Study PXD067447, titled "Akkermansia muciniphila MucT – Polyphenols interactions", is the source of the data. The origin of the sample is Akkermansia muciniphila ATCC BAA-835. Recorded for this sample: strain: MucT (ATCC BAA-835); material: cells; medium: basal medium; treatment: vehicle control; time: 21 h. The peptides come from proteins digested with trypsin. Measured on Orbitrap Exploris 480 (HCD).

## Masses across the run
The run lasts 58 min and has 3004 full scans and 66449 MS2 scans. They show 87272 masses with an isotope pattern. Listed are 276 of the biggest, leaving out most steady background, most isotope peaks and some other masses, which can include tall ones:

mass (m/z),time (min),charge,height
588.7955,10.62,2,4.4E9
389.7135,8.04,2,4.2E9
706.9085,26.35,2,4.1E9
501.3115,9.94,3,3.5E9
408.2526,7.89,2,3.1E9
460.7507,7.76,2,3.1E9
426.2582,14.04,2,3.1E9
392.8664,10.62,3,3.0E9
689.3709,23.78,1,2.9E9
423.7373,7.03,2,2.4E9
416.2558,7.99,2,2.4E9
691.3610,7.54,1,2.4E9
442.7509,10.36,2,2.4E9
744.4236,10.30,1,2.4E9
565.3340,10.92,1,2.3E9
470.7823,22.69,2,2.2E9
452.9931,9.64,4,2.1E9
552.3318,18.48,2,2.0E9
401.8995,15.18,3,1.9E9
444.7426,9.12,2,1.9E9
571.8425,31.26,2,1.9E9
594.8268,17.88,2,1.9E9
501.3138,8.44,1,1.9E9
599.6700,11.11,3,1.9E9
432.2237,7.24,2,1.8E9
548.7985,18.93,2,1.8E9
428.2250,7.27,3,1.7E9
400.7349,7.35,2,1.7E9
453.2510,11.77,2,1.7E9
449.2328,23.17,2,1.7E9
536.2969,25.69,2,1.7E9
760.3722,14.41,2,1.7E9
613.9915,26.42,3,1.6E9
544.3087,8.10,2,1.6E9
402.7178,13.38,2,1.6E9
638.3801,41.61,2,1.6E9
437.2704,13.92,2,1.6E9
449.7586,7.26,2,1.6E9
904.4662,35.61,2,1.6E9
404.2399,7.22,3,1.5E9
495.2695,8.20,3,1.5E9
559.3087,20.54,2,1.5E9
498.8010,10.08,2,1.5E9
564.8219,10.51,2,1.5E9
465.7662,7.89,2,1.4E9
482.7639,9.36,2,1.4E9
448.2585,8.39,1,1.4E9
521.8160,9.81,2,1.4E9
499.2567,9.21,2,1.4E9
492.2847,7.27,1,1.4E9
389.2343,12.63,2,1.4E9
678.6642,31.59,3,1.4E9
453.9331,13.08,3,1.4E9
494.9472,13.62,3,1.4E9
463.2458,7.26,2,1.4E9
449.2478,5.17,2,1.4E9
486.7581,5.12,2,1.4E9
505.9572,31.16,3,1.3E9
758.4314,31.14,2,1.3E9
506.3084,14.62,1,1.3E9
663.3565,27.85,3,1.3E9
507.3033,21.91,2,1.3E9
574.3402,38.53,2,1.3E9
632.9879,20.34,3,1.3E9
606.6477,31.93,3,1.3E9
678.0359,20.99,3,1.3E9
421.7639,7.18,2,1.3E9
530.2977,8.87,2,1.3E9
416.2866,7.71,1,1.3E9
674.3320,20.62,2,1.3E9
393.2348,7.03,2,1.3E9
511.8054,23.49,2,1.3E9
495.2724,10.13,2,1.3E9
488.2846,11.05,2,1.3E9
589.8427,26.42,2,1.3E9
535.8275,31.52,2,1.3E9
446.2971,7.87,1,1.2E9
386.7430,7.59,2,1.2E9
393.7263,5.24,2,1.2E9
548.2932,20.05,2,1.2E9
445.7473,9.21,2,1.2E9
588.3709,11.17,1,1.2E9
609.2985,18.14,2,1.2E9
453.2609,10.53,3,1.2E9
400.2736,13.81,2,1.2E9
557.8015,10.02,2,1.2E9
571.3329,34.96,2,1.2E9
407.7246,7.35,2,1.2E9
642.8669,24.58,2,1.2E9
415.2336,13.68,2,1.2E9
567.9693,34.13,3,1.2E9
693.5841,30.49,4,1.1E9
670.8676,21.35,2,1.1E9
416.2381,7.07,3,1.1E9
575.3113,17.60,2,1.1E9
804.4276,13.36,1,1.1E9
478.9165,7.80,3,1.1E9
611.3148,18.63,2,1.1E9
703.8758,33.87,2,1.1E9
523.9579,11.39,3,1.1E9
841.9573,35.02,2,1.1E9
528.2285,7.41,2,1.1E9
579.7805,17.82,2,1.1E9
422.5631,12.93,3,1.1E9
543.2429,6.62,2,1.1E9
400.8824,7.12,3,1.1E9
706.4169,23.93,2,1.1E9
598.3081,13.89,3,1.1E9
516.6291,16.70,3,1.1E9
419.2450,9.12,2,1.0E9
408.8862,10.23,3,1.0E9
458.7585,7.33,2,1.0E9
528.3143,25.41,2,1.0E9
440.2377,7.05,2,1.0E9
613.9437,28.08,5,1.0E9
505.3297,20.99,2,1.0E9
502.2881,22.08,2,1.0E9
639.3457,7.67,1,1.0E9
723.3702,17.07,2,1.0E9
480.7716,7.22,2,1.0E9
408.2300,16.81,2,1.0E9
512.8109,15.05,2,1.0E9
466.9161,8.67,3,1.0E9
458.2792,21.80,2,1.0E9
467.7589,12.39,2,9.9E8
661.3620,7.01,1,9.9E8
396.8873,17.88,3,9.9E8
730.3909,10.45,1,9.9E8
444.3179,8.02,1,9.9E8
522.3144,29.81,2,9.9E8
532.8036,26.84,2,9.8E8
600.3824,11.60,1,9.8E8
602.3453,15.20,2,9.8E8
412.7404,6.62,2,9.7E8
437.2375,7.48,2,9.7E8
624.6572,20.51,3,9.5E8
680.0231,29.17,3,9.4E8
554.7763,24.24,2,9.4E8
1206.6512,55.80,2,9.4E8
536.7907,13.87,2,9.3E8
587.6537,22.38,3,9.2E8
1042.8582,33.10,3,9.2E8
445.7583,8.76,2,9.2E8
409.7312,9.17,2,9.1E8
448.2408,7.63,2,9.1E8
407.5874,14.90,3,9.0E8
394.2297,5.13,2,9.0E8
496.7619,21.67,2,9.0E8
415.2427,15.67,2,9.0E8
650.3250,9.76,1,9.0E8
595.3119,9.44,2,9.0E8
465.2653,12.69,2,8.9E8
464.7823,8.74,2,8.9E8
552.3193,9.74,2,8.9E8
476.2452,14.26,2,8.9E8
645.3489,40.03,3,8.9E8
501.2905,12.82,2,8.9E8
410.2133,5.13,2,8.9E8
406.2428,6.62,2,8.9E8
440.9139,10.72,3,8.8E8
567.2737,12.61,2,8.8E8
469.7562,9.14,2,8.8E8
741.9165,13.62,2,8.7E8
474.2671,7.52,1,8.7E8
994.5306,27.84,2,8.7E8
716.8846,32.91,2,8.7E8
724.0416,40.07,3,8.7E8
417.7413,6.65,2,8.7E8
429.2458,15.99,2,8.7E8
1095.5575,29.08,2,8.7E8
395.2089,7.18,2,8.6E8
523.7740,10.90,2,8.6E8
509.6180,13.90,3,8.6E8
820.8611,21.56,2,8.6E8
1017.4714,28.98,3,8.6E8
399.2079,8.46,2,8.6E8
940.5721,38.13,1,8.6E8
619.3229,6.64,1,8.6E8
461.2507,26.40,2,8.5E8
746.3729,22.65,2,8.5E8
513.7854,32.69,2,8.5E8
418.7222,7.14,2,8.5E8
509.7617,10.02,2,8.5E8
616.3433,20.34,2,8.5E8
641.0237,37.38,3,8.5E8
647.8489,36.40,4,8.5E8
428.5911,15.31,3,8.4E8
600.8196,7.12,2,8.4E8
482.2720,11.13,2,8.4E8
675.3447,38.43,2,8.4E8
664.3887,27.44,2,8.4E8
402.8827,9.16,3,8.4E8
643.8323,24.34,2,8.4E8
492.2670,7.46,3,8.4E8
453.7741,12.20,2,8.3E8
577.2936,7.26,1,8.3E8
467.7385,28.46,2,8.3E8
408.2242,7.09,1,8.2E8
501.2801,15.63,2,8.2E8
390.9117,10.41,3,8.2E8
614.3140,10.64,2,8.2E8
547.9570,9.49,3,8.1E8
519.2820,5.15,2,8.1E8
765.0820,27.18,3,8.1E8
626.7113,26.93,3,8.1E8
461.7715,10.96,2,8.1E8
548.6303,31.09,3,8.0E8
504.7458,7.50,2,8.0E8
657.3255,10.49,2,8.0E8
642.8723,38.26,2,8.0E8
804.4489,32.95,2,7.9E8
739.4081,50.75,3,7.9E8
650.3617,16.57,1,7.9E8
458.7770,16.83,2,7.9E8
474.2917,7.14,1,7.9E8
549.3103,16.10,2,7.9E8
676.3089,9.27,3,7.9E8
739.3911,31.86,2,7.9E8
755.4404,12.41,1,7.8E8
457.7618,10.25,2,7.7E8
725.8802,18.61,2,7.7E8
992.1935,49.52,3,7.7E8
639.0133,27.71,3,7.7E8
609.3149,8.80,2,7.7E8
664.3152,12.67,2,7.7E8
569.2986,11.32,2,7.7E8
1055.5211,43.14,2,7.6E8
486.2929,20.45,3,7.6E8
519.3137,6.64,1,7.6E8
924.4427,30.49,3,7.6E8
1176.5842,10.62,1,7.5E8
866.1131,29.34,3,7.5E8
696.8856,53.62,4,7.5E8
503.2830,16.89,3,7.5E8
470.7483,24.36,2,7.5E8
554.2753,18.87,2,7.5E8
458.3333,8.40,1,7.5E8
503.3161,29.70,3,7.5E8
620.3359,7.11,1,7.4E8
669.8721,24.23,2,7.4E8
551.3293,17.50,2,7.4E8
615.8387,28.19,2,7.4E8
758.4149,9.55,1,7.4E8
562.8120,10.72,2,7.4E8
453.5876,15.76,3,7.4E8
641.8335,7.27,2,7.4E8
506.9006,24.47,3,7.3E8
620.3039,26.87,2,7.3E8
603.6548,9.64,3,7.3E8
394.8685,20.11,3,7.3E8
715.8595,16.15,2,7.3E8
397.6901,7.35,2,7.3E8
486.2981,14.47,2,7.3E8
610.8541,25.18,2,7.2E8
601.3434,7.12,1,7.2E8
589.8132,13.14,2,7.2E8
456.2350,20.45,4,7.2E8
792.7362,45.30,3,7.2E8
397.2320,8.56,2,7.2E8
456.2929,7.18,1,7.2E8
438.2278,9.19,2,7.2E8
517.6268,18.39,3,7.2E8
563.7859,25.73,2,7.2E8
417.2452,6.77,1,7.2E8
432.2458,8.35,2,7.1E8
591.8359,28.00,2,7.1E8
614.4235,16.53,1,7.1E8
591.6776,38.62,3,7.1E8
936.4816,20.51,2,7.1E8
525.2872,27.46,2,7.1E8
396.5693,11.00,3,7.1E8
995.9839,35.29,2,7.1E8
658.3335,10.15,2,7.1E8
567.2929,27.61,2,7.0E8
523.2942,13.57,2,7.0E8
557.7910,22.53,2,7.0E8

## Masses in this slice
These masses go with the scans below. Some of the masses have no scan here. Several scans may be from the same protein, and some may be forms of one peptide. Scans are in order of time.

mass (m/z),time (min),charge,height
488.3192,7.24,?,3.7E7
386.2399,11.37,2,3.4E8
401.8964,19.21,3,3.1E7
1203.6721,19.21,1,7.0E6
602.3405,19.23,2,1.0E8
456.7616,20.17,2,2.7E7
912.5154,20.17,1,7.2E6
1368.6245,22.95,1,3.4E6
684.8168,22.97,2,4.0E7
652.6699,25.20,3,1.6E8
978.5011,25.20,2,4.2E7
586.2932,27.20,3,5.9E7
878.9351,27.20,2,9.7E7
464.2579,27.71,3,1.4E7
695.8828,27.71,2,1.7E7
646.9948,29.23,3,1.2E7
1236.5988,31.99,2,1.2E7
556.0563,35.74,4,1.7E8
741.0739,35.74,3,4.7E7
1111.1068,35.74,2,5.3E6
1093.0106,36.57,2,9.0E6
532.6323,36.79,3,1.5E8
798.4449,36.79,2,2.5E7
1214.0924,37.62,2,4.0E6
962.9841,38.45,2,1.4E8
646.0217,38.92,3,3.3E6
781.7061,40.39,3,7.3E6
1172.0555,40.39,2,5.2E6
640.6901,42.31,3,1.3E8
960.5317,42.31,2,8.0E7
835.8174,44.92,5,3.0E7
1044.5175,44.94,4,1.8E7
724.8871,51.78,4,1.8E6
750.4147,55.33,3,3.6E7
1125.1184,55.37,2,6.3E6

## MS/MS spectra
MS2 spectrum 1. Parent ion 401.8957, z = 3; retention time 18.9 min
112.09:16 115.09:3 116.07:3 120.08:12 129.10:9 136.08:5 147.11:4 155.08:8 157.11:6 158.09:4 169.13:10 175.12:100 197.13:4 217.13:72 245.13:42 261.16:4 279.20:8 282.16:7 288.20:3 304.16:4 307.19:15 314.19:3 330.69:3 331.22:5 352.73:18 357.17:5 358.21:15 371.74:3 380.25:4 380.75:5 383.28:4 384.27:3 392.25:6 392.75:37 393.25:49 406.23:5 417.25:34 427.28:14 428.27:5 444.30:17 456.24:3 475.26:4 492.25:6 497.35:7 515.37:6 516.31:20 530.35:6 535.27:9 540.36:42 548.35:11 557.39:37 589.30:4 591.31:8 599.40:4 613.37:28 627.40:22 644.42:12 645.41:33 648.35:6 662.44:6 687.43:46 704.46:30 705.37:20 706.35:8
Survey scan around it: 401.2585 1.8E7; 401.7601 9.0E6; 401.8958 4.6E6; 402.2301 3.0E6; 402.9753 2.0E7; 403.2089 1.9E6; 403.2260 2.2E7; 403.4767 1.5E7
Top candidate: YKEAVPVLER (confident, 99%)
Protein: Tetratricopeptide TPR_2 repeat protein (Amuc_0544, B2UP12)
Identified fragments: y1 at 175.12; y3 at 417.25; y5 at 613.37; y4 at 516.31; imm. R-NH3 at 112.09; y5^2+ at 307.19; b5 at 591.31; b4 at 492.25; y1-H2O at 157.11; imm. Y at 136.08; y1-NH3 at 158.09; y2 at 304.16

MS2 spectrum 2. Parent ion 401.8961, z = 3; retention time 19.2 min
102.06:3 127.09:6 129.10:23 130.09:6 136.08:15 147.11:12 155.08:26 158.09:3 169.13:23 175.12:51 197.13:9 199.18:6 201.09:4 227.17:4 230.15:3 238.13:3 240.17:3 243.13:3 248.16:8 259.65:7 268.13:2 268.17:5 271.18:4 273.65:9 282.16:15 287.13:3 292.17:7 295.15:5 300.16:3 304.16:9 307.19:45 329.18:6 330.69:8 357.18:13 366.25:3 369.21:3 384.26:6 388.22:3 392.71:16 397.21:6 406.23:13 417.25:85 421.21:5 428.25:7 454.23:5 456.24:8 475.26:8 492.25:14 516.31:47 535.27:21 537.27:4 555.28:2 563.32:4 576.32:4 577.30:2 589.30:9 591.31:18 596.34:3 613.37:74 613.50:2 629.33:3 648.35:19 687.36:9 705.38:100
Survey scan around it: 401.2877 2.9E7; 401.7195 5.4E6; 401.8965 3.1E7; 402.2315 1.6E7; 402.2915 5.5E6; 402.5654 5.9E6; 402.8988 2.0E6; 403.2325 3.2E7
The same precursor as scan 1 and at about the same time. The peaks in common include scan 1's b4, b5, y1, y2, y3, y4, y5 and y5^2+.
Top candidate: YKEAVPVLER (confident, 99%)
Protein: Tetratricopeptide TPR_2 repeat protein (Amuc_0544, B2UP12)
Identified fragments: y3 at 417.25; y5 at 613.37; y1 at 175.12; y4 at 516.31; y5^2+ at 307.19; int VP-CO at 169.13; b5 at 591.31; imm. Y at 136.08; b4 at 492.25; int VP at 197.13; y2 at 304.16; b2 at 292.17; int KEAV at 428.25; int KEA at 329.18; int EAVP at 397.21; b3 at 421.21; int AVP at 268.17; int EA at 201.09; a5 at 563.32; int EAV at 300.16; int LE at 243.13; imm. E at 102.06; y5-NH3 at 596.34; y1-NH3 at 158.09; y2-NH3 at 287.13

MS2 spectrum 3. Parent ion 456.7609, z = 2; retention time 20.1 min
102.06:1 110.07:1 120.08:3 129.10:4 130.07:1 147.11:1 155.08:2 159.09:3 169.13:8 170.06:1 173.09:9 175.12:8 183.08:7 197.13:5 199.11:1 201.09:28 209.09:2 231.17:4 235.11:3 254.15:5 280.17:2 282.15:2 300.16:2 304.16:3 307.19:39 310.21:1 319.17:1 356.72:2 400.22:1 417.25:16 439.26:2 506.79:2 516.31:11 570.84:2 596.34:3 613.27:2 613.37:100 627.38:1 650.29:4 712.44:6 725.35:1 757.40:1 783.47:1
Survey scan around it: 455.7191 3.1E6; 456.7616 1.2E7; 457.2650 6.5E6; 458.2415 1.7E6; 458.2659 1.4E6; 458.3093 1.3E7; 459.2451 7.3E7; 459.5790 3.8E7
Compared with scan 1, the neutral mass is about 291.16 Da lighter. The peaks in common include that scan's y1, y2, y3, y4, y5 and y5^2+. Moved by the same mass: scan 1's b4 to 201.09 (b2 here), b5 to 300.16 (b3 here).
Top candidate: EAVPVLER (confident, 99%)
Protein: Tetratricopeptide TPR_2 repeat protein (Amuc_0544, B2UP12)
Identified fragments: y5 at 613.37; y5^2+ at 307.19; b2 at 201.09; y3 at 417.25; y4 at 516.31; a2 at 173.09; y1 at 175.12; int VP-CO at 169.13; b2-H2O at 183.08; y6 at 712.44; int VP at 197.13; y5-NH3 at 596.34; y2 at 304.16; b3 at 300.16; y6^2+ at 356.72; b3-H2O at 282.15; int PVLE at 439.26; y7 at 783.47; y3-NH3 at 400.22; int PVL at 310.21; a1 at 102.06

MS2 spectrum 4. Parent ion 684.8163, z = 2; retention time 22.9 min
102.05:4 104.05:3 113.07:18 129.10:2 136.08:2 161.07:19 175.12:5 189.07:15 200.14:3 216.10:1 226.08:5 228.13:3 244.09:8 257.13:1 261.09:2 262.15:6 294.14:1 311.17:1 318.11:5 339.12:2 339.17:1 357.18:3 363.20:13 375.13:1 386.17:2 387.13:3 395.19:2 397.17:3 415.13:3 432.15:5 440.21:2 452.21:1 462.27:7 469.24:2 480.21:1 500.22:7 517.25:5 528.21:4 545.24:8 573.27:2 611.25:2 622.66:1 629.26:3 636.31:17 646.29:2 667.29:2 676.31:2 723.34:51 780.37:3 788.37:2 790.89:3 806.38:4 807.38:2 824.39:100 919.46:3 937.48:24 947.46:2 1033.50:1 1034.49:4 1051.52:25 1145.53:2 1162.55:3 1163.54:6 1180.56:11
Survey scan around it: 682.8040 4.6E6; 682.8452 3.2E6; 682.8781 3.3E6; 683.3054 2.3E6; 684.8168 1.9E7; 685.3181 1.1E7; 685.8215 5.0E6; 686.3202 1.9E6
Top candidate: GMENLTSC[Propionamide]VTSR (fairly confident, 90%)
Protein: Tetratricopeptide TPR_2 repeat protein (Amuc_0544, B2UP12)
Identified fragments: y7 at 824.39; y6 at 723.34; y9 at 1051.52; y8 at 937.48; a2 at 161.07; y5 at 636.31; b2 at 189.07; y3 at 363.20; y10 at 1180.56; int EN at 244.09; b5 at 545.24; y4 at 462.27; y10-NH3 at 1163.54; y2 at 262.15; b3 at 318.11; a5 at 517.25; b4 at 432.15; int EN-H2O at 226.08; y1 at 175.12; b5-NH3 at 528.21; y7-H2O at 806.38; y9-NH3 at 1034.49; imm. E at 102.05; b6-NH3 at 629.26; y10-H2O at 1162.55; imm. M at 104.05; int ENL at 357.18; int NL-CO at 200.14; b4-NH3 at 415.13; y8-H2O at 919.46; int NL at 228.13; precursor-NH3^2+ at 676.31; int ME at 261.09; b6 at 646.29; y8^2+ at 469.24; int EN-CO at 216.10; y9-H2O at 1033.50

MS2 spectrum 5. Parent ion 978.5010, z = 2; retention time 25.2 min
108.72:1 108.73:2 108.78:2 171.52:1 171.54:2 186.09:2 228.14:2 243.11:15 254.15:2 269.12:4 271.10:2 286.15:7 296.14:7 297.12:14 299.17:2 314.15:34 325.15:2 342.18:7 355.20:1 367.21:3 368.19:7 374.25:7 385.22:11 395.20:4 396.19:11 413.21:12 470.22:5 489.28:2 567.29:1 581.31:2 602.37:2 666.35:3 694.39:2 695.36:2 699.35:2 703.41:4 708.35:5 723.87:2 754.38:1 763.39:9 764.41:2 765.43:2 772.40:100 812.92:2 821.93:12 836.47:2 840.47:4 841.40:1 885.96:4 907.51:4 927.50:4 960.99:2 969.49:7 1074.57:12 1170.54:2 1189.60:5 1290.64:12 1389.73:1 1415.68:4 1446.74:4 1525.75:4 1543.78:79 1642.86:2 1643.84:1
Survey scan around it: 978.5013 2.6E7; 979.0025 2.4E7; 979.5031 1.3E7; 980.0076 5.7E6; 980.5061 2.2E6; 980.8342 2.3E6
Top candidate: ANGAVPGVTDFSHTLDRAK (confident, 99%)
Protein: Tetratricopeptide TPR_2 repeat protein (Amuc_0544, B2UP12)
Identified fragments: y14^2+ at 772.40; y14 at 1543.78; b4 at 314.15; b3 at 243.11; b4-NH3 at 297.12; y9 at 1074.57; y11 at 1290.64; b5 at 413.21; y15^2+ at 821.93; a5 at 385.22; b5-NH3 at 396.19; y14-H2O^2+ at 763.39; b4-H2O at 296.14; y3 at 374.25; a4 at 286.15; int NGAV at 342.18; precursor-H2O^2+ at 969.49; int PGVTD at 470.22; y10 at 1189.60; y7 at 840.47; y13 at 1446.74; y17^2+ at 885.96; y6 at 703.41; b5-H2O at 395.20; y8 at 927.50; b8 at 666.35; y5 at 602.37; int GAV at 228.14; b2 at 186.09; y4 at 489.28; y15 at 1642.86; y15-H2O^2+ at 812.92; int VPG at 254.15; y12^2+ at 695.36; y13^2+ at 723.87; b7 at 567.29; int PGVT at 355.20

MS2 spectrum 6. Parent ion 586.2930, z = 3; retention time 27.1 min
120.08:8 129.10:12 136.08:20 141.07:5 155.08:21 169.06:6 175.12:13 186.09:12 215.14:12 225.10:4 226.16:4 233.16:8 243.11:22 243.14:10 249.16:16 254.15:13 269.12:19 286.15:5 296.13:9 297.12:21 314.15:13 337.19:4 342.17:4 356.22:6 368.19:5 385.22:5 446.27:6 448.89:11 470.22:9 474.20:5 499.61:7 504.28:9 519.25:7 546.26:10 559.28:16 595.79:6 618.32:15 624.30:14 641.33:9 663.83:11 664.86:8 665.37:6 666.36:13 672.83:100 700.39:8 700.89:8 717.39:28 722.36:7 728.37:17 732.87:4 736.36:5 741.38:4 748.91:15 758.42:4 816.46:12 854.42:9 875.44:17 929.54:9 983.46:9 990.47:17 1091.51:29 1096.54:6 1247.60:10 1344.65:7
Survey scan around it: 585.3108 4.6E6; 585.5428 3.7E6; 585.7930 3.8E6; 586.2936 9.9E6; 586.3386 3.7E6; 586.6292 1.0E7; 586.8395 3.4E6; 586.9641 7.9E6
Against scan 5, this peptide measures about 199.13 Da lighter. Shared peaks include that scan's b2, b3, b4 and b8. Moved by the same mass: that scan's y3 to 175.12 (y1 here), y6 to 504.28 (y4 here), y7 to 641.33 (y5 here), y8 to 728.37 (y6 here), y9 to 875.44 (y7 here).
Top candidate: ANGAVPGVTDFSHTLDR (confident, 99%)
Protein: Tetratricopeptide TPR_2 repeat protein (Amuc_0544, B2UP12)
Identified fragments: y12^2+ at 672.83; y9 at 1091.51; b3 at 243.11; b4-NH3 at 297.12; int PG at 155.08; y7 at 875.44; y8 at 990.47; y6 at 728.37; y11^2+ at 624.30; b4 at 314.15; y1 at 175.12; int VPG at 254.15; b8 at 666.36; int TL at 215.14; b2 at 186.09; y12-H2O^2+ at 663.83; y9^2+ at 546.26; y11 at 1247.60; b4-H2O at 296.13; int PGVTD at 470.22; y5 at 641.33; y4 at 504.28; imm. F at 120.08; y12 at 1344.65; y13^2+ at 722.36; y10^2+ at 595.79; b2-NH3 at 169.06; y3-H2O at 385.22; a4 at 286.15; b3-H2O at 225.10; int NGAV at 342.17
Looks chimeric with: EILVVVSEGAR/2 at m/z 586.34, with b2 at 243.14; b3 at 356.22; y5 at 519.25; y6 at 618.32; y7 at 717.39; y8 at 816.46; y9 at 929.54

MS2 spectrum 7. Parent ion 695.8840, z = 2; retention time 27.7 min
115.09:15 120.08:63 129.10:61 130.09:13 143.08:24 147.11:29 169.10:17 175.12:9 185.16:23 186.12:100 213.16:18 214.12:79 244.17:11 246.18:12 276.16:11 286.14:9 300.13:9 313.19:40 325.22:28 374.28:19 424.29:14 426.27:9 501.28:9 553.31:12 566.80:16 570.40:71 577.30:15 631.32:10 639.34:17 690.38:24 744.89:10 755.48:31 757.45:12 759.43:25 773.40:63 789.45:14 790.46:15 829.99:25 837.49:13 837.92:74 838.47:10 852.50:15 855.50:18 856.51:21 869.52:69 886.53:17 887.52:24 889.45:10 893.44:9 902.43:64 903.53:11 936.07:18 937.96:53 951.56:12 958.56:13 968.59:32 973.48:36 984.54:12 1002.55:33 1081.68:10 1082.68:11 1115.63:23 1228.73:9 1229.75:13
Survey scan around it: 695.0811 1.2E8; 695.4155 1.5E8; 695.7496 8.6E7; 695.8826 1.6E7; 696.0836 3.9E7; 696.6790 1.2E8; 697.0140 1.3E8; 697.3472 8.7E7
Top candidate: LGDFAKGAELLEK (confident, 99%)
Protein: Tetratricopeptide TPR_2 repeat protein (Amuc_0544, B2UP12)
Identified fragments: y8-H2O at 869.52; imm. F at 120.08; y1-H2O at 129.10; y1 at 147.11; y7 at 759.43; y8 at 887.52; b11 at 1115.63; y12^2+ at 639.34; y1-NH3 at 130.09; y9 at 958.56; y10^2+ at 553.31; y2 at 276.16; b9 at 889.45; b3 at 286.14
Looks chimeric with: NVVIKDSVFLVNGQPVKVK/3 at m/z 695.08, with b2 at 214.12; y2 at 246.18; b3 at 313.19; y3 at 374.28; b4 at 426.27; y5 at 570.40; y7 at 755.48; b8 at 855.50; y9 at 968.59; y10 at 1081.68

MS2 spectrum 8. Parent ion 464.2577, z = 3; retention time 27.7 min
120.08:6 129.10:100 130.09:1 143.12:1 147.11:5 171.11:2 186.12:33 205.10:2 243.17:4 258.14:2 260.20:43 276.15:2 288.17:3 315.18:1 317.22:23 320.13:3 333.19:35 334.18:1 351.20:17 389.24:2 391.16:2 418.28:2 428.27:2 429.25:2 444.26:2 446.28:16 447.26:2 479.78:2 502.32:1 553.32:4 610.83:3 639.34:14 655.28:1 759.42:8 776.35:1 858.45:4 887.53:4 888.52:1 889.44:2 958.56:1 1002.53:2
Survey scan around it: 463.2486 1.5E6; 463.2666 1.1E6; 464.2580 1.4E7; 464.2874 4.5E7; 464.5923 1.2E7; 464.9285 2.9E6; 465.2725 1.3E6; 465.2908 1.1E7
The same neutral mass as scan 7, in a different charge state and at about the same time. Shared peaks include scan 7's b9, y1, y2, y7, y8, y9, y10^2+ and y12^2+.
Top candidate: LGDFAKGAELLEK (confident, 99%)
Protein: Tetratricopeptide TPR_2 repeat protein (Amuc_0544, B2UP12)
Identified fragments: y1-H2O at 129.10; y12^2+ at 639.34; y7 at 759.42; imm. F at 120.08; y1 at 147.11; y10^2+ at 553.32; y8 at 887.53; y11^2+ at 610.83; y8^2+ at 444.26; b9 at 889.44; a3 at 258.14; b10 at 1002.53; y2 at 276.15; y9^2+ at 479.78; b2 at 171.11; y3 at 389.24; y9 at 958.56; y1-NH3 at 130.09; y4 at 502.32; a2 at 143.12

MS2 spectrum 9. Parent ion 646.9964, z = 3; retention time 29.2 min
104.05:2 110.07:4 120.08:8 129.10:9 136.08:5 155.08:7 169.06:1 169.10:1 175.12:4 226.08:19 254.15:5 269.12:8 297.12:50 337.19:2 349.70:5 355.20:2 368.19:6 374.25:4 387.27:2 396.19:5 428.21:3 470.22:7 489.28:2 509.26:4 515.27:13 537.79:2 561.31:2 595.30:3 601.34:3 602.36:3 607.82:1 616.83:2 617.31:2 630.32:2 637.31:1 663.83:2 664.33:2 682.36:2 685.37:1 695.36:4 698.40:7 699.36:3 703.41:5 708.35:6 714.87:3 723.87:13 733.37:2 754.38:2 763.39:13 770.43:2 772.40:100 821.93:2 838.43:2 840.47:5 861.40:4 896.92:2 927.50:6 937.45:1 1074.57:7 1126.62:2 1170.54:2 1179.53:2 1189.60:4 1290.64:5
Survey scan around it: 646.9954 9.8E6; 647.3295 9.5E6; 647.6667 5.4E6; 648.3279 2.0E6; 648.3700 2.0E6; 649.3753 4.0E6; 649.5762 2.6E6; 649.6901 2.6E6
Compared with scan 5, this peptide measures about 17.02 Da lighter. Shared peaks include that scan's y8, y9, y10, y11, y12^2+, y13^2+, y14^2+ and y15^2+. Shifted by that mass: scan 5's b3 to 226.08, b4 to 297.12, b5 to 396.19.
Top candidate: AN[Ammonia-loss]GAVPGVTDFSHTLDRAK (leaning, 70%); else anything else (doubtful, 30%)
Protein: Tetratricopeptide TPR_2 repeat protein (Amuc_0544, B2UP12), if the peptide is right
Identified fragments: y14^2+ at 772.40; b4 at 297.12; b3 at 226.08; y14-H2O^2+ at 763.39; y13^2+ at 723.87; y1-H2O at 129.10; a4 at 269.12; imm. F at 120.08; int PG at 155.08; y9 at 1074.57; int PGVTD at 470.22; y8 at 927.50; a5 at 368.19; y7 at 840.47; int VPG at 254.15; y6 at 703.41; y11 at 1290.64; b5 at 396.19; imm. H at 110.07; y3 at 374.25; y12^2+ at 695.36; y10 at 1189.60; y5 at 602.36; y13-H2O^2+ at 714.87; y10^2+ at 595.30; y15^2+ at 821.93; y9^2+ at 537.79; int PGVT at 355.20; y4 at 489.28; y11-NH3^2+ at 637.31; b2 at 169.06

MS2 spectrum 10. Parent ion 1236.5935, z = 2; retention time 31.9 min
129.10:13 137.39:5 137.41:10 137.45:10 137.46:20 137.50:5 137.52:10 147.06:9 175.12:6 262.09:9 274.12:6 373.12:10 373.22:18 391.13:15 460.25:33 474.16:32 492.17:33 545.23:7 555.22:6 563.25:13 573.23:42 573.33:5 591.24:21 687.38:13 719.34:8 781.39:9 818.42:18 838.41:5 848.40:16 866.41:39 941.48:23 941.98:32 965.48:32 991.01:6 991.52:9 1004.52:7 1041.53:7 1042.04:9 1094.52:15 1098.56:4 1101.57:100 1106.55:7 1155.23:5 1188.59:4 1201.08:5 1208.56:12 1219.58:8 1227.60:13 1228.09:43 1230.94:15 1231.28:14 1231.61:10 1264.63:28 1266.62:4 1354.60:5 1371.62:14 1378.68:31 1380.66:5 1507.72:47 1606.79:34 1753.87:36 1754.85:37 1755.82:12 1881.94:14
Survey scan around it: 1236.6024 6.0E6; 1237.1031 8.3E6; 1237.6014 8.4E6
Top candidate: C[Propionamide]SETVKFVENYPSVMNISPTR (leaning, 75%); else anything else (doubtful, 25%)
Protein: Tetratricopeptide TPR_2 repeat protein (Amuc_0544, B2UP12), if the peptide is right
Identified fragments: y10 at 1101.57; y13 at 1507.72; precursor-NH3^2+ at 1228.09; b5-H2O at 573.23; b7 at 866.41; y15 at 1753.87; y14 at 1606.79; y4 at 460.25; b4 at 492.17; y16^2+ isotope at 941.98; b4-H2O at 474.16; b8 at 965.48; y12 at 1378.68; y11 at 1264.63; y16^2+ at 941.48; b5 at 591.24; y7 at 818.42; y3 at 373.22; b7-H2O at 848.40; b9 at 1094.52; b3 at 391.13; b11 at 1371.62; y16 at 1881.94; a5 at 563.25; y6 at 687.38; b10 at 1208.56; b3-H2O at 373.12; b2 at 262.09; y17^2+ isotope at 991.52; a1 at 147.06; b6 at 719.34; y9 at 1004.52; y17^2+ at 991.01; y1 at 175.12; b11-NH3 at 1354.60; a7 at 838.41; y5 at 573.33

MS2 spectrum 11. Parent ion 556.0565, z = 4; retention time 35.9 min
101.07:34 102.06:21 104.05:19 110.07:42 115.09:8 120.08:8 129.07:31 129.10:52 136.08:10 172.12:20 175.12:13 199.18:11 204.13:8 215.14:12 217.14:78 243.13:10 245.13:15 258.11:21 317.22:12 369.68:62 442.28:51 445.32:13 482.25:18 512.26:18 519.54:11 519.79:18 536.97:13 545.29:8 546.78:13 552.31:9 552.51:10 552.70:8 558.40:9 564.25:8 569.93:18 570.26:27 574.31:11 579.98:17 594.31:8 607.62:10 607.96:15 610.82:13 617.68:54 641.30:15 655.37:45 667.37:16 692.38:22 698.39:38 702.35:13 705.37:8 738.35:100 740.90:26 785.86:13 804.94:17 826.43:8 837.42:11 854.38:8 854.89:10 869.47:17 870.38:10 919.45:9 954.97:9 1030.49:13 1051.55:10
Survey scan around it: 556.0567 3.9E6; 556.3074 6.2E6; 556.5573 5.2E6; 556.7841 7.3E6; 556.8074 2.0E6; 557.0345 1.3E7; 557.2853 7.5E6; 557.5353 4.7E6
Top candidate: GAELLEKFLKEYRSDPVAR (confident, 99%)
Protein: Tetratricopeptide TPR_2 repeat protein (Amuc_0544, B2UP12)
Identified fragments: y15^3+ at 617.68; y4 at 442.28; y16^3+ at 655.37; y17^3+ at 698.39; a2 at 101.07; b2 at 129.07; y12^2+ at 740.90; b3 at 258.11; imm. E at 102.06; y8^2+ at 482.25; y14^3+ at 579.98; y13^2+ at 804.94; y14^2+ at 869.47; y11^2+ at 667.37; y1 at 175.12; y13^3+ at 536.97; y10^2+ at 610.82; y9^2+ at 546.78; imm. Y at 136.08; imm. F at 120.08
Looks chimeric with: MIAADEDIWKTLVPEEAHR/4 at m/z 556.78, with b2 at 245.13; y4 at 512.26; y5 at 641.30; y6 at 738.35; y7 at 837.42; y9 at 1051.55

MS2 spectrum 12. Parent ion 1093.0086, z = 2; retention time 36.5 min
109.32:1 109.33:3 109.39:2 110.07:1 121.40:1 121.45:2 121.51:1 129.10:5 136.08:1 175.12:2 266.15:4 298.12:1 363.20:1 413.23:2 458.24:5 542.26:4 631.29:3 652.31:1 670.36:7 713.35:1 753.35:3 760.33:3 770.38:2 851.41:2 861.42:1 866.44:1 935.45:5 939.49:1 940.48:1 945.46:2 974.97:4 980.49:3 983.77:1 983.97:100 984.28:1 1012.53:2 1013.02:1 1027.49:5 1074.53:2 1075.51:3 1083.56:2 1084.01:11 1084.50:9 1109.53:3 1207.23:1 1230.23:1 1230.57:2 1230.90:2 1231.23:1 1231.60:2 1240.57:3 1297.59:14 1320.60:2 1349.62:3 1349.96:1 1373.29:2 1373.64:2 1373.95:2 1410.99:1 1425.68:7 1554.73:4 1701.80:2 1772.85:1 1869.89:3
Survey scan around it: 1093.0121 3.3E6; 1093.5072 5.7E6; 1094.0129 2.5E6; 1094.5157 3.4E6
Top candidate: MSPPAFEKGMENLTSCVTSR (confident, 99%)
Protein: Tetratricopeptide TPR_2 repeat protein (Amuc_0544, B2UP12)
Identified fragments: y18^2+ at 983.97; y12 at 1297.59; precursor-H2O^2+ at 1084.01; precursor-NH3^2+ at 1084.50; int PPAFEK at 670.36; y13 at 1425.68; y17^2+ at 935.45; y19^2+ at 1027.49; y14 at 1554.73; int PPAFE at 542.26; int PPA at 266.15; y18-H2O^2+ at 974.97; y9 at 980.49; y10 at 1109.53; y17 at 1869.89; y7 at 753.35; b6 at 631.29; y11 at 1240.57; b7 at 760.33; y1 at 175.12; y15^2+ at 851.41; y15 at 1701.80; b9 at 945.46; y3 at 363.20; b3-H2O at 298.12; y16 at 1772.85; y6 at 652.31; y13^2+ at 713.35; y8 at 866.44

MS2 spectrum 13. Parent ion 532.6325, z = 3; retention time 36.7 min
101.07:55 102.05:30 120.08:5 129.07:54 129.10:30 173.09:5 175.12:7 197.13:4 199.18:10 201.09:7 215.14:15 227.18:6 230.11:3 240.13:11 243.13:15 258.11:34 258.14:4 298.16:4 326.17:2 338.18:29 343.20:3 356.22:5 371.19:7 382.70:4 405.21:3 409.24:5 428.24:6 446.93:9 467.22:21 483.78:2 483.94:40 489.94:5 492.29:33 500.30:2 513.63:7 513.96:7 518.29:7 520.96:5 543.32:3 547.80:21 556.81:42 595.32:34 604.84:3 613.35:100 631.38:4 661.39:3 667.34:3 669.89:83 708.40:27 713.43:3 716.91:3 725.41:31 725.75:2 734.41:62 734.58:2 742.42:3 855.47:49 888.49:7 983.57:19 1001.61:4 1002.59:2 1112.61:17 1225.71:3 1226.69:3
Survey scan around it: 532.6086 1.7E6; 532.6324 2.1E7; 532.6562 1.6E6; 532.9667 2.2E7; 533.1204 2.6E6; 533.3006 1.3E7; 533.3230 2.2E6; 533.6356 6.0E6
Against scan 11, this peptide measures about 625.32 Da lighter. Shared peaks include scan 11's b2, b3 and y1. Moved by the same mass, divided by the ion's charge: scan 11's y10^2+ to 298.16 (y4^2+ here), y12^2+ to 428.24 (y6^2+ here), y13^2+ to 492.29 (y7^2+ here), y14^2+ to 556.81 (y8^2+ here), y16^3+ to 446.93 (y10^3+ here).
Top candidate: GAELLEKFLKEYR (confident, 99%)
Protein: Tetratricopeptide TPR_2 repeat protein (Amuc_0544, B2UP12)
Identified fragments: y9^2+ at 613.35; y10^2+ at 669.89; y11^2+ at 734.41; a2 at 101.07; b2 at 129.07; y6 at 855.47; y8^2+ at 556.81; b3 at 258.11; y4 at 595.32; y7^2+ at 492.29; y11-H2O^2+ at 725.41; imm. E at 102.05; y2 at 338.18; y5 at 708.40; y8-H2O^2+ at 547.80; y3 at 467.22; y7 at 983.57; y8 at 1112.61; int EL at 243.13; int EL-CO at 215.14; int EK-H2O at 240.13; int LL-CO at 199.18; y10^3+ at 446.93; y12^3+ isotope at 513.96; y12^3+ at 513.63; int LEKF at 518.29; b8 at 888.49; int AE at 201.09; y1 at 175.12; y6^2+ at 428.24; int LL at 227.18; imm. F at 120.08; int AE-CO at 173.09; y11^3+ at 489.94; int ELL at 356.22; int EK at 258.14; y4^2+ at 298.16; y10-NH3^2+ at 661.39; a3 at 230.11; int EKF at 405.21; y7-NH3^2+ at 483.78

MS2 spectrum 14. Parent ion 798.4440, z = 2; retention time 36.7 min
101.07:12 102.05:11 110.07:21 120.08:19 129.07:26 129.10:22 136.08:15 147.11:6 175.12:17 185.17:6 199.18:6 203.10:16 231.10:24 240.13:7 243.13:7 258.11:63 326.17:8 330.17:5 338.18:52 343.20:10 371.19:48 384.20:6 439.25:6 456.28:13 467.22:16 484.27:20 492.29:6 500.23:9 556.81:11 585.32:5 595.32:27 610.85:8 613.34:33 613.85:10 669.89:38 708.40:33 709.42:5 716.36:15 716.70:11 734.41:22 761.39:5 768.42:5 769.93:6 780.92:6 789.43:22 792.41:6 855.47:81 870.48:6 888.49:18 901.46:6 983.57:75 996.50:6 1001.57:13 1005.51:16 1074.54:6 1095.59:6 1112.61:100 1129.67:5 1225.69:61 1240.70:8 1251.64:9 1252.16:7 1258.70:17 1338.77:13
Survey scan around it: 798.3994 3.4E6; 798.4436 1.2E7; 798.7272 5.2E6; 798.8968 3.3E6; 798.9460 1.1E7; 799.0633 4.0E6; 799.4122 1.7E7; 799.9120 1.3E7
Same neutral mass as scan 13, in a different charge state and at about the same time. The peaks in common include scan 13's y6, y7, y7^2+, y8, y8^2+, y9^2+, y10^2+ and y11^2+.
Top candidate: GAELLEKFLKEYR (confident, 99%)
Protein: Tetratricopeptide TPR_2 repeat protein (Amuc_0544, B2UP12)
Identified fragments: y8 at 1112.61; y6 at 855.47; y7 at 983.57; b3 at 258.11; y9 at 1225.69; y2 at 338.18; b4 at 371.19; y10^2+ at 669.89; y5 at 708.40; y9^2+ at 613.34; y4 at 595.32; b2 at 129.07; precursor-H2O^2+ at 789.43; y11^2+ at 734.41; b5 at 484.27; imm. F at 120.08; b8 at 888.49; b11 at 1258.70; y1 at 175.12; y3 at 467.22; imm. Y at 136.08; y10 at 1338.77; b9 at 1001.57; a5 at 456.28; a2 at 101.07; imm. E at 102.05; y8^2+ at 556.81; a4 at 343.20; b11-H2O at 1240.70; int EL at 243.13; y7^2+ at 492.29; b8-H2O at 870.48; y8-NH3 at 1095.59; y12^2+ at 769.93; b10 at 1129.67

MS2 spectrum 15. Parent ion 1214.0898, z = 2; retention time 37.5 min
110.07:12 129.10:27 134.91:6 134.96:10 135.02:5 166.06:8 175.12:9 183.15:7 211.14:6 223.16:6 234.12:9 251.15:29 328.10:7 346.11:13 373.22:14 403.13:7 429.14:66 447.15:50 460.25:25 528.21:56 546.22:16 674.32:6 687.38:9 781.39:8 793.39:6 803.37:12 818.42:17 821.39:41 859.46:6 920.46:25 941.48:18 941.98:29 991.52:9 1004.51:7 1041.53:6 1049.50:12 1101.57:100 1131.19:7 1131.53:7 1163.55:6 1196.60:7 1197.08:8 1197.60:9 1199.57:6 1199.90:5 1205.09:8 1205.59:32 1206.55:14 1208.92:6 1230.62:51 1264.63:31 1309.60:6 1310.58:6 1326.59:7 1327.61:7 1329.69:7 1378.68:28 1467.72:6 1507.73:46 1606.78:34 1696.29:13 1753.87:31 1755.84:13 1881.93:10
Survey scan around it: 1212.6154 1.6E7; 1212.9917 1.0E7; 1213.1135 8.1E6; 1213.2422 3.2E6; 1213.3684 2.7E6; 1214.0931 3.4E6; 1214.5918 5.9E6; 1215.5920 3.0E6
Top candidate: [Delta:H(2)C(2)]-CSETVKFVENYPSVMNISPTR (fairly confident, 85%); else anything else (doubtful, 15%)
Protein: Tetratricopeptide TPR_2 repeat protein (Amuc_0544, B2UP12)
Identified fragments: y10 at 1101.57; b4-H2O at 429.14; b5-H2O at 528.21; b4 at 447.15; y13 at 1507.73; b7 at 821.39; y14 at 1606.78; precursor-NH3^2+ at 1205.59; y11 at 1264.63; y15 at 1753.87; y16^2+ isotope at 941.98; y12 at 1378.68; b8 at 920.46; y4 at 460.25; y16^2+ at 941.48; y7 at 818.42; b5 at 546.22; y3 at 373.22; b3 at 346.11; b7-H2O at 803.37; b9 at 1049.50; y16 at 1881.93; y6 at 687.38; y1 at 175.12; precursor-H2O^2+ at 1205.09; b11 at 1326.59; b11 isotope at 1327.61; y9 at 1004.51; b3-H2O at 328.10; a7 at 793.39; y18^2+ at 1041.53; b10 at 1163.55; b6 at 674.32

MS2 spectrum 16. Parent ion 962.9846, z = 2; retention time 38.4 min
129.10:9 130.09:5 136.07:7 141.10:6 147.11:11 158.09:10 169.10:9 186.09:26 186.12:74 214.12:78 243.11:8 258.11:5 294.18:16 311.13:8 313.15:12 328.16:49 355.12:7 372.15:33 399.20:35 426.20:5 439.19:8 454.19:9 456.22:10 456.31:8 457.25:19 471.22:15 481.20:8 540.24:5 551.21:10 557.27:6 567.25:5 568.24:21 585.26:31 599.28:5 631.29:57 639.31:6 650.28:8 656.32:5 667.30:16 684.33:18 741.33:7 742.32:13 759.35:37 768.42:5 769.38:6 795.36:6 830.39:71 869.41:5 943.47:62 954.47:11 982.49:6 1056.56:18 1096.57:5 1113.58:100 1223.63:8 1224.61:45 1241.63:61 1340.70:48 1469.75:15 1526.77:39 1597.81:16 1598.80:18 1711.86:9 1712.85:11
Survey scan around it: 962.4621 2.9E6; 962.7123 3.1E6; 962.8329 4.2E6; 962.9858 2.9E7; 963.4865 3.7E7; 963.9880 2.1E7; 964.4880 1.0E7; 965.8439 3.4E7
Top candidate: NVNAGEVQGLLAQC[Propionamide]YFK (fairly confident, 90%)
Protein: Tetratricopeptide TPR_2 repeat protein (Amuc_0544, B2UP12)
Identified fragments: y9 at 1113.58; b2 at 214.12; a2 at 186.12; y6 at 830.39; y7 at 943.47; y10 at 1241.63; y4 at 631.29; b3 at 328.16; y11 at 1340.70; y10-NH3 at 1224.61; y13 at 1526.77; y5 at 759.35; b4 at 399.20; int NAGE at 372.15; b6 at 585.26; int NA at 186.09; b6-NH3 at 568.24; y3 at 457.25; y8 at 1056.56; y14 isotope at 1598.80; b7 at 684.33; b7-NH3 at 667.30; y2 at 294.18; y14 at 1597.81; y12 at 1469.75; y5-NH3 at 742.32; y1 at 147.11; precursor-NH3^2+ at 954.47; int NA-CO at 158.09; b5 at 456.22; y1-H2O at 129.10; b3-NH3 at 311.13; int NAG at 243.11; b5-NH3 at 439.19; imm. Y at 136.07; b10 at 982.49; a6 at 557.27; b8-NH3 at 795.36; int AGE at 258.11; b6-H2O at 567.25; y1-NH3 at 130.09; b9 at 869.41

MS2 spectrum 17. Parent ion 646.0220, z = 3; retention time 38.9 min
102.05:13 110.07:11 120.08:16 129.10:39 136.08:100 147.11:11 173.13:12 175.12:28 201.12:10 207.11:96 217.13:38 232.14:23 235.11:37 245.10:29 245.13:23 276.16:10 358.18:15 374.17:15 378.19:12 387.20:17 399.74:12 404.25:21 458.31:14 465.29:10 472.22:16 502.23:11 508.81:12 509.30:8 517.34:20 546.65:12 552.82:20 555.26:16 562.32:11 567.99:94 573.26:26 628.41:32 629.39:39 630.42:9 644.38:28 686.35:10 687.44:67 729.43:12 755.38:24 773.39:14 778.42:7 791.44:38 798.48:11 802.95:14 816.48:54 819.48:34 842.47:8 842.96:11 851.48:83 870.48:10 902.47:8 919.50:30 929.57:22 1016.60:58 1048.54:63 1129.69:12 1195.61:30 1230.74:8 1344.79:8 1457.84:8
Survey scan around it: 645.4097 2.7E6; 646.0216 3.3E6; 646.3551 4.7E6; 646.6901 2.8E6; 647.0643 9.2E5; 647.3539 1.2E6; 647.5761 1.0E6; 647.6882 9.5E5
Top candidate: YAPM[Oxidation]LNTLSLEGLLKEK (confident, 99%)
Protein: Tetratricopeptide TPR_2 repeat protein (Amuc_0544, B2UP12)
Identified fragments: imm. Y at 136.08; a2 at 207.11; y15^3+ at 567.99; y15^2+ at 851.48; y6 at 687.44; y9 at 1016.60; y7 at 816.48; y1-H2O at 129.10; b2 at 235.11; y15-CH4SO^2+ at 819.48; int PM[Oxidation] at 245.10; y8 at 929.57; y3 at 404.25; y4 at 517.34; int PM[Oxidation]LN at 472.22; int PM[Oxidation]L at 358.18; y14^2+ at 802.95; imm. E at 102.05; y10 at 1129.69; y13^2+ at 729.43; int LS-CO at 173.13; y7-H2O^2+ at 399.74; y9^2+ at 508.81; y15-NH3^2+ at 842.96; y7-H2O at 798.48; y1 at 147.11; int PM[Oxidation]LNTL at 686.35; y2 at 276.16; y8^2+ at 465.29; int LS at 201.12; y5 at 630.42; y15-H2O^2+ at 842.47; y12 at 1344.79; y11 at 1230.74

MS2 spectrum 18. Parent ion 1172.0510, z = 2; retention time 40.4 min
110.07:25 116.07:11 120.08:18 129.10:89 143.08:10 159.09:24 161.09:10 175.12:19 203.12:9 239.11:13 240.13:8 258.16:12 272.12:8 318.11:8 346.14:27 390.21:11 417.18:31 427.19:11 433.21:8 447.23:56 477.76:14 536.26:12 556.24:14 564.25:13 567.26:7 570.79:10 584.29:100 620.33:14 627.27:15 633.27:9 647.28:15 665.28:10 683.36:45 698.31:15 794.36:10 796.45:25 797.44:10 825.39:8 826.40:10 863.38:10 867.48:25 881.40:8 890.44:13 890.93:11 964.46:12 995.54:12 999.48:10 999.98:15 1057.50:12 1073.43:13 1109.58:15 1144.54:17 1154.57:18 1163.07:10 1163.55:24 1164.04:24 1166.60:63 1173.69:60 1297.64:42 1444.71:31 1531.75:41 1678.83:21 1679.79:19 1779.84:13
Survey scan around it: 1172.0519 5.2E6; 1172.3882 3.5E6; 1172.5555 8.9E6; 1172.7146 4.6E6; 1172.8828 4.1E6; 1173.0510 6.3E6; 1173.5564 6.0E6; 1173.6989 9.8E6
Top candidate: VMDAFTFSFMGNQALVHGSQR (confident, 99%)
Protein: Tetratricopeptide TPR_2 repeat protein (Amuc_0544, B2UP12)
Identified fragments: y5 at 584.29; y11 at 1166.60; y4 at 447.23; y6 at 683.36; y12 at 1297.64; y14 at 1531.75; b4 at 417.18; y13 at 1444.71; b3 at 346.14; y8 at 867.48; y7 at 796.45; imm. H at 110.07; precursor-NH3^2+ at 1163.55; y15 at 1678.83; y1 at 175.12; imm. F at 120.08; y10 at 1109.58; y18^2+ isotope at 999.98; b6-H2O at 647.28; y16 at 1779.84; b5 at 564.25; y16^2+ at 890.44; y9 at 995.54; a5 at 536.26; y3 at 390.21; y18^2+ at 999.48; precursor-H2O^2+ at 1163.07; b7-H2O at 794.36; a2 at 203.12; int MDA at 318.11; b8-H2O at 881.40; y5-NH3 at 567.26

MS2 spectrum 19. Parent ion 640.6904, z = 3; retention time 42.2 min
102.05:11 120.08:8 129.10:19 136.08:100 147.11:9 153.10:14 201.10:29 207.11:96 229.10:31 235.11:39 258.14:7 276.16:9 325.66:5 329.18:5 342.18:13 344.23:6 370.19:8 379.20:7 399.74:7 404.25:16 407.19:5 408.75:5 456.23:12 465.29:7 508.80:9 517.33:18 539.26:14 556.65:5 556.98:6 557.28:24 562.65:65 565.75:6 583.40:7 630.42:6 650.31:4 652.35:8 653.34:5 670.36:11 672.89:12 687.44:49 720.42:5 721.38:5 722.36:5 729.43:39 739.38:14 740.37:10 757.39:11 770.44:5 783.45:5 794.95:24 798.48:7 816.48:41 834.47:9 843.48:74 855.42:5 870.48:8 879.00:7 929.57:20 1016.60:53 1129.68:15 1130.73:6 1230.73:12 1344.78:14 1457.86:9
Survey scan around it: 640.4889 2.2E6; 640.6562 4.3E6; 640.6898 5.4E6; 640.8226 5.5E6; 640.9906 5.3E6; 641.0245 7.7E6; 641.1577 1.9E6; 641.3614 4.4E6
Against scan 17, this peptide measures about 15.99 Da lighter. The peaks in common include scan 17's y8, y8^2+, y9, y9^2+, y10, y11, y12 and y13^2+. Shifted by that mass, divided by the ion's charge: scan 17's y14^2+ to 794.95, y15^2+ to 843.48, y15^3+ to 562.65.
Top candidate: YAPMLNTLSLEGLLKEK (confident, 99%)
Protein: Tetratricopeptide TPR_2 repeat protein (Amuc_0544, B2UP12)
Identified fragments: imm. Y at 136.08; a2 at 207.11; y15^2+ at 843.48; y15^3+ at 562.65; y9 at 1016.60; y6 at 687.44; y7 at 816.48; b2 at 235.11; y13^2+ at 729.43; int PM at 229.10; int PM-CO at 201.10; y14^2+ at 794.95; int PMLNT at 557.28; y8 at 929.57; y1-H2O at 129.10; y4 at 517.33; y3 at 404.25; y10 at 1129.68; y12 at 1344.78; int PML at 342.18; y11 at 1230.73; y12^2+ at 672.89; int PMLN at 456.23; int PMLNTL at 670.36; imm. E at 102.05; y15-H2O^2+ at 834.47; y13 at 1457.86; y9^2+ at 508.80; y2 at 276.16; y1 at 147.11; y16-NH3^2+ at 870.48; y16^2+ at 879.00; y8^2+ at 465.29; y2-H2O at 258.14; y7-H2O^2+ at 399.74; y7-H2O at 798.48; y6^2+ at 344.23; y5 at 630.42; y7^2+ at 408.75; int LNT at 329.18; y13-H2O^2+ at 720.42

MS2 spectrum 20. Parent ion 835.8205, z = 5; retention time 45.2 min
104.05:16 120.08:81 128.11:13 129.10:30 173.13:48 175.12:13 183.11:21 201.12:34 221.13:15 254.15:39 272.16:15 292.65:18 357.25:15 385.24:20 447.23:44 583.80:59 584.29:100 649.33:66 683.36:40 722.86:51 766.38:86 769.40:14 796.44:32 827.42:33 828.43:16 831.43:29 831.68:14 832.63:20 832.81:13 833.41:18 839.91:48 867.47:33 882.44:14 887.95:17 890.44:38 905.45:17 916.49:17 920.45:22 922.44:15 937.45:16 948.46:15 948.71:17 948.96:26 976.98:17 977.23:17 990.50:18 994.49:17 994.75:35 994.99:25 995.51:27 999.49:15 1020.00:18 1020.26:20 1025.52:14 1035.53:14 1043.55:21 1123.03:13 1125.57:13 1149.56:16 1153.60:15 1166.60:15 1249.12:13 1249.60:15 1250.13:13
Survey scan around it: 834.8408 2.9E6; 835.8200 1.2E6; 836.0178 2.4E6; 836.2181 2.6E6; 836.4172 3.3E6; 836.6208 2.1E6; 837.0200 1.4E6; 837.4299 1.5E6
Relative to scan 18, this peptide measures about 1831.98 Da heavier. Shared peaks include that scan's y1, y4, y5, y6, y7, y11, y16^2+ and y18^2+.
Top candidate: VTALIDQFNKMKEEGKVMDAFTFSFMGNQALVHGSQR (fairly confident, 90%)
Protein: Tetratricopeptide TPR_2 repeat protein (Amuc_0544, B2UP12)
Identified fragments: y5 at 584.29; y14^2+ at 766.38; imm. F at 120.08; y12^2+ at 649.33; y11^2+ at 583.80; y13^2+ at 722.86; a2 at 173.13; y15^2+ at 839.91; y4 at 447.23; y6 at 683.36; b3-H2O at 254.15; y16^2+ at 890.44; b2 at 201.12; y7 at 796.44; b2-H2O at 183.11; b4 at 385.24; y5^2+ at 292.65; imm. M at 104.05; y11 at 1166.60; b3 at 272.16; y18^2+ at 999.49; a4 at 357.25; y1 at 175.12; b22^2+ at 1249.12

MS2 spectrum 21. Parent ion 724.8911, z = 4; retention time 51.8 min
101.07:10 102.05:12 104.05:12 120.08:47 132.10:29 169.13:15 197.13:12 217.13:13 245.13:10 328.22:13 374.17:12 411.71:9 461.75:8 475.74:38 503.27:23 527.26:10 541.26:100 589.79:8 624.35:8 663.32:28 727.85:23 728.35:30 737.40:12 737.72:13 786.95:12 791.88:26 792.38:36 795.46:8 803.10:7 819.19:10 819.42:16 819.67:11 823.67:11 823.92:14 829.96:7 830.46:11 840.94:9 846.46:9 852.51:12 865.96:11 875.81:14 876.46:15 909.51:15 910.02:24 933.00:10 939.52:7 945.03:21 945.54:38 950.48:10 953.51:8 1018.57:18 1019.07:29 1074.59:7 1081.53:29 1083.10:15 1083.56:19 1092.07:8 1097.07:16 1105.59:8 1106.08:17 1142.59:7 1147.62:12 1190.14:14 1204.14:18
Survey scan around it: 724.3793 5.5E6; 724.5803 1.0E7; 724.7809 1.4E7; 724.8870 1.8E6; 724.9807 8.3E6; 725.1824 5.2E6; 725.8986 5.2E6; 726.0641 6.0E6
Top candidate: ITDAVITNGFLAMVDAAIKTGKCSETVK (tentative, 60%); else anything else (tentative, 40%)
Protein: Tetratricopeptide TPR_2 repeat protein (Amuc_0544, B2UP12), if the peptide is right
Identified fragments: imm. F at 120.08; y21-NH3^2+ at 1083.56; y17^2+ at 876.46; y23-H2O^2+ at 1190.14; imm. E at 102.05; imm. M at 104.05; b2-H2O at 197.13; y18^2+ at 933.00; y16^2+ at 840.94; y21^2+ at 1092.07; y22^2+ at 1142.59

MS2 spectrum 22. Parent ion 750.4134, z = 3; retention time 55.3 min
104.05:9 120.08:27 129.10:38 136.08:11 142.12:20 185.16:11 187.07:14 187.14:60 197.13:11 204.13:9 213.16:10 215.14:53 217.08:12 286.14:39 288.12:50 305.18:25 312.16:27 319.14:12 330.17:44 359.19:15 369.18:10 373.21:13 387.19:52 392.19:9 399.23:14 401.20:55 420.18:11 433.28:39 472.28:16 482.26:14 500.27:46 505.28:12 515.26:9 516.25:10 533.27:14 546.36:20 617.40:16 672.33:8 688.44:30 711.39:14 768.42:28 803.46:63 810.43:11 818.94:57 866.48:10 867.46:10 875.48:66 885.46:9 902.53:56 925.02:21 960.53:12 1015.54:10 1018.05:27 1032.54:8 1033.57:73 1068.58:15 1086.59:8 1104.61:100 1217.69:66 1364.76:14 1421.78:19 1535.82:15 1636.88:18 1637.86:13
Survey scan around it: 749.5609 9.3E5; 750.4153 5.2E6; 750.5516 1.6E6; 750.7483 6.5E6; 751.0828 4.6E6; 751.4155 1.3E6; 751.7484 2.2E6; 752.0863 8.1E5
Top candidate: ITDAVITNGFLAMVDAAIKTGK (confident, 99%)
Protein: Tetratricopeptide TPR_2 repeat protein (Amuc_0544, B2UP12)
Identified fragments: y11 at 1104.61; y10 at 1033.57; y12 at 1217.69; y17^2+ at 875.48; y8 at 803.46; a2 at 187.14; y16^2+ at 818.94; y9 at 902.53; b4 at 401.20; b2 at 215.14; int TDAV at 387.19; int TDA at 288.12; b5 at 500.27; b3 at 330.17; y4 at 433.28; int DAV at 286.14; y1-H2O at 129.10; y7 at 688.44; y15^2+ at 768.42; y20^2+ at 1018.05; b3-H2O at 312.16; imm. F at 120.08; y3 at 305.18; y18^2+ at 925.02; y5 at 546.36; y14 at 1421.78; y16 at 1636.88; y6 at 617.40; a5 at 472.28; y21^2+ at 1068.58; y15 at 1535.82; y14^2+ at 711.39; y13 at 1364.76; int DAVI at 399.23; b5-H2O at 482.26; int DA at 187.07; a4 at 373.21; int NGF at 319.14; int TD at 217.08; y19^2+ at 960.53; int VI-CO at 185.16; b2-H2O at 197.13; int TNGF at 420.18; y17-H2O^2+ at 866.48; int VI at 213.16; b9-H2O at 867.46; y2 at 204.13; imm. M at 104.05; b9 at 885.46; b10 at 1032.54

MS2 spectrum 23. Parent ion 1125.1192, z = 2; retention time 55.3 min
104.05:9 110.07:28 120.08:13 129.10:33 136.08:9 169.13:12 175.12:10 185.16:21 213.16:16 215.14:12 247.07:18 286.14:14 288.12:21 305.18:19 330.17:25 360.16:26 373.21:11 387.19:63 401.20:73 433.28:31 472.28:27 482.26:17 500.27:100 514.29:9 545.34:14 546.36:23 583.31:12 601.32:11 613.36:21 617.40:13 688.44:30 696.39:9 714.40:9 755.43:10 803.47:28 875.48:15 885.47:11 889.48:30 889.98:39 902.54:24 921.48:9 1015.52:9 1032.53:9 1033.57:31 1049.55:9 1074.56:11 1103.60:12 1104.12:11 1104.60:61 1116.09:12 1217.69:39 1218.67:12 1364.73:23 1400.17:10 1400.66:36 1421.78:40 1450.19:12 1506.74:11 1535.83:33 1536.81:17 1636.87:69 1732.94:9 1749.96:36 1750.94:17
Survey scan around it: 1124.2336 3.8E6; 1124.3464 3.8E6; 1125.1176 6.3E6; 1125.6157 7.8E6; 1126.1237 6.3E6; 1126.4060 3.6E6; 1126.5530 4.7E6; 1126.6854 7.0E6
The same neutral mass as scan 22, in a different charge state and at about the same time. Recurring here: scan 22's y9, y10, y11, y12, y14, y15, y16 and y17^2+.
Top candidate: ITDAVITNGFLAMVDAAIKTGK (confident, 99%)
Protein: Tetratricopeptide TPR_2 repeat protein (Amuc_0544, B2UP12)
Identified fragments: b5 at 500.27; b4 at 401.20; y16 at 1636.87; int TDAV at 387.19; y11 at 1104.60; y14 at 1421.78; y12 at 1217.69; y17 at 1749.96; y15 at 1535.83; y1-H2O at 129.10; y10 at 1033.57; y4 at 433.28; y7 at 688.44; y8 at 803.47; a5 at 472.28; b3 at 330.17; y9 at 902.54; y5 at 546.36; int TDA at 288.12; int VI-CO at 185.16; b6 at 613.36; y3 at 305.18; b5-H2O at 482.26; int VI at 213.16; y17^2+ at 875.48; int DAV at 286.14; y6 at 617.40; imm. F at 120.08; b2 at 215.14; precursor-H2O^2+ at 1116.09; b9 at 885.47; b10 at 1032.53; b10-NH3 at 1015.52; b7-H2O at 696.39; b7 at 714.40; y17-NH3 at 1732.94; imm. M at 104.05

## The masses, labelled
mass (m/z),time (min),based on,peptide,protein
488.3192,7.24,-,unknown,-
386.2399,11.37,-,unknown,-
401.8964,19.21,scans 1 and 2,YKEAVPVLER,Tetratricopeptide TPR_2 repeat protein (B2UP12)
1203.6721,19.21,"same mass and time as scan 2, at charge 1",YKEAVPVLER,Tetratricopeptide TPR_2 repeat protein (B2UP12)
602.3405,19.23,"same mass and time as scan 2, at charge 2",YKEAVPVLER,Tetratricopeptide TPR_2 repeat protein (B2UP12)
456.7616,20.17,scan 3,EAVPVLER,Tetratricopeptide TPR_2 repeat protein (B2UP12)
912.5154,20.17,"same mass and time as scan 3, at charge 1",EAVPVLER,Tetratricopeptide TPR_2 repeat protein (B2UP12)
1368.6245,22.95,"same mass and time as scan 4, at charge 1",GMENLTSC[Propionamide]VTSR,Tetratricopeptide TPR_2 repeat protein (B2UP12)
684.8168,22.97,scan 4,GMENLTSC[Propionamide]VTSR,Tetratricopeptide TPR_2 repeat protein (B2UP12)
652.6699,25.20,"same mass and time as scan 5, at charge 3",ANGAVPGVTDFSHTLDRAK,Tetratricopeptide TPR_2 repeat protein (B2UP12)
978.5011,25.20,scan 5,ANGAVPGVTDFSHTLDRAK,Tetratricopeptide TPR_2 repeat protein (B2UP12)
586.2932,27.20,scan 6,ANGAVPGVTDFSHTLDR,Tetratricopeptide TPR_2 repeat protein (B2UP12)
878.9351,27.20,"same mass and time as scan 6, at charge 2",ANGAVPGVTDFSHTLDR,Tetratricopeptide TPR_2 repeat protein (B2UP12)
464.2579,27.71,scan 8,LGDFAKGAELLEK,Tetratricopeptide TPR_2 repeat protein (B2UP12)
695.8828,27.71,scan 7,LGDFAKGAELLEK,Tetratricopeptide TPR_2 repeat protein (B2UP12)
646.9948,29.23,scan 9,AN[Ammonia-loss]GAVPGVTDFSHTLDRAK (uncertain),"Tetratricopeptide TPR_2 repeat protein (B2UP12), if the peptide is right"
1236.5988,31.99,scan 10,C[Propionamide]SETVKFVENYPSVMNISPTR (uncertain),"Tetratricopeptide TPR_2 repeat protein (B2UP12), if the peptide is right"
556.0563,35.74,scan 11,GAELLEKFLKEYRSDPVAR,Tetratricopeptide TPR_2 repeat protein (B2UP12)
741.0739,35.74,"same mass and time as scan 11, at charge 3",GAELLEKFLKEYRSDPVAR,Tetratricopeptide TPR_2 repeat protein (B2UP12)
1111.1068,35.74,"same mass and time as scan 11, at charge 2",GAELLEKFLKEYRSDPVAR,Tetratricopeptide TPR_2 repeat protein (B2UP12)
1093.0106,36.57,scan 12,MSPPAFEKGMENLTSCVTSR,Tetratricopeptide TPR_2 repeat protein (B2UP12)
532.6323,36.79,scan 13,GAELLEKFLKEYR,Tetratricopeptide TPR_2 repeat protein (B2UP12)
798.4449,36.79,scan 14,GAELLEKFLKEYR,Tetratricopeptide TPR_2 repeat protein (B2UP12)
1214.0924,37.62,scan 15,[Delta:H(2)C(2)]-CSETVKFVENYPSVMNISPTR,Tetratricopeptide TPR_2 repeat protein (B2UP12)
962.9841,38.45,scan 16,NVNAGEVQGLLAQC[Propionamide]YFK,Tetratricopeptide TPR_2 repeat protein (B2UP12)
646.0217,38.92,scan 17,YAPM[Oxidation]LNTLSLEGLLKEK,Tetratricopeptide TPR_2 repeat protein (B2UP12)
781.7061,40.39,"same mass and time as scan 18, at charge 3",VMDAFTFSFMGNQALVHGSQR,Tetratricopeptide TPR_2 repeat protein (B2UP12)
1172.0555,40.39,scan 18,VMDAFTFSFMGNQALVHGSQR,Tetratricopeptide TPR_2 repeat protein (B2UP12)
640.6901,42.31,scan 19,YAPMLNTLSLEGLLKEK,Tetratricopeptide TPR_2 repeat protein (B2UP12)
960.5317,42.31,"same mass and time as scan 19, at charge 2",YAPMLNTLSLEGLLKEK,Tetratricopeptide TPR_2 repeat protein (B2UP12)
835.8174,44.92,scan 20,VTALIDQFNKMKEEGKVMDAFTFSFMGNQALVHGSQR,Tetratricopeptide TPR_2 repeat protein (B2UP12)
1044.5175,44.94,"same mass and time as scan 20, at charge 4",VTALIDQFNKMKEEGKVMDAFTFSFMGNQALVHGSQR,Tetratricopeptide TPR_2 repeat protein (B2UP12)
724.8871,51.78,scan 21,ITDAVITNGFLAMVDAAIKTGKCSETVK (uncertain),"Tetratricopeptide TPR_2 repeat protein (B2UP12), if the peptide is right"
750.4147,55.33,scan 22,ITDAVITNGFLAMVDAAIKTGK,Tetratricopeptide TPR_2 repeat protein (B2UP12)
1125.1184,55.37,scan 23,ITDAVITNGFLAMVDAAIKTGK,Tetratricopeptide TPR_2 repeat protein (B2UP12)

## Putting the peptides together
- Scans 1, 2, 3, 4, 5, 6, 7, 8, 11, 12, 13, 14, 15, 16, 17, 18, 19, 20, 22 and 23: 15 peptides of Tetratricopeptide TPR_2 repeat protein (Amuc_0544, B2UP12). These scans cover residues 128-189, 195-237, 302-357, 412-428 and 475-484 of its 1077 residues. Scans 9, 10 and 21 may belong here too.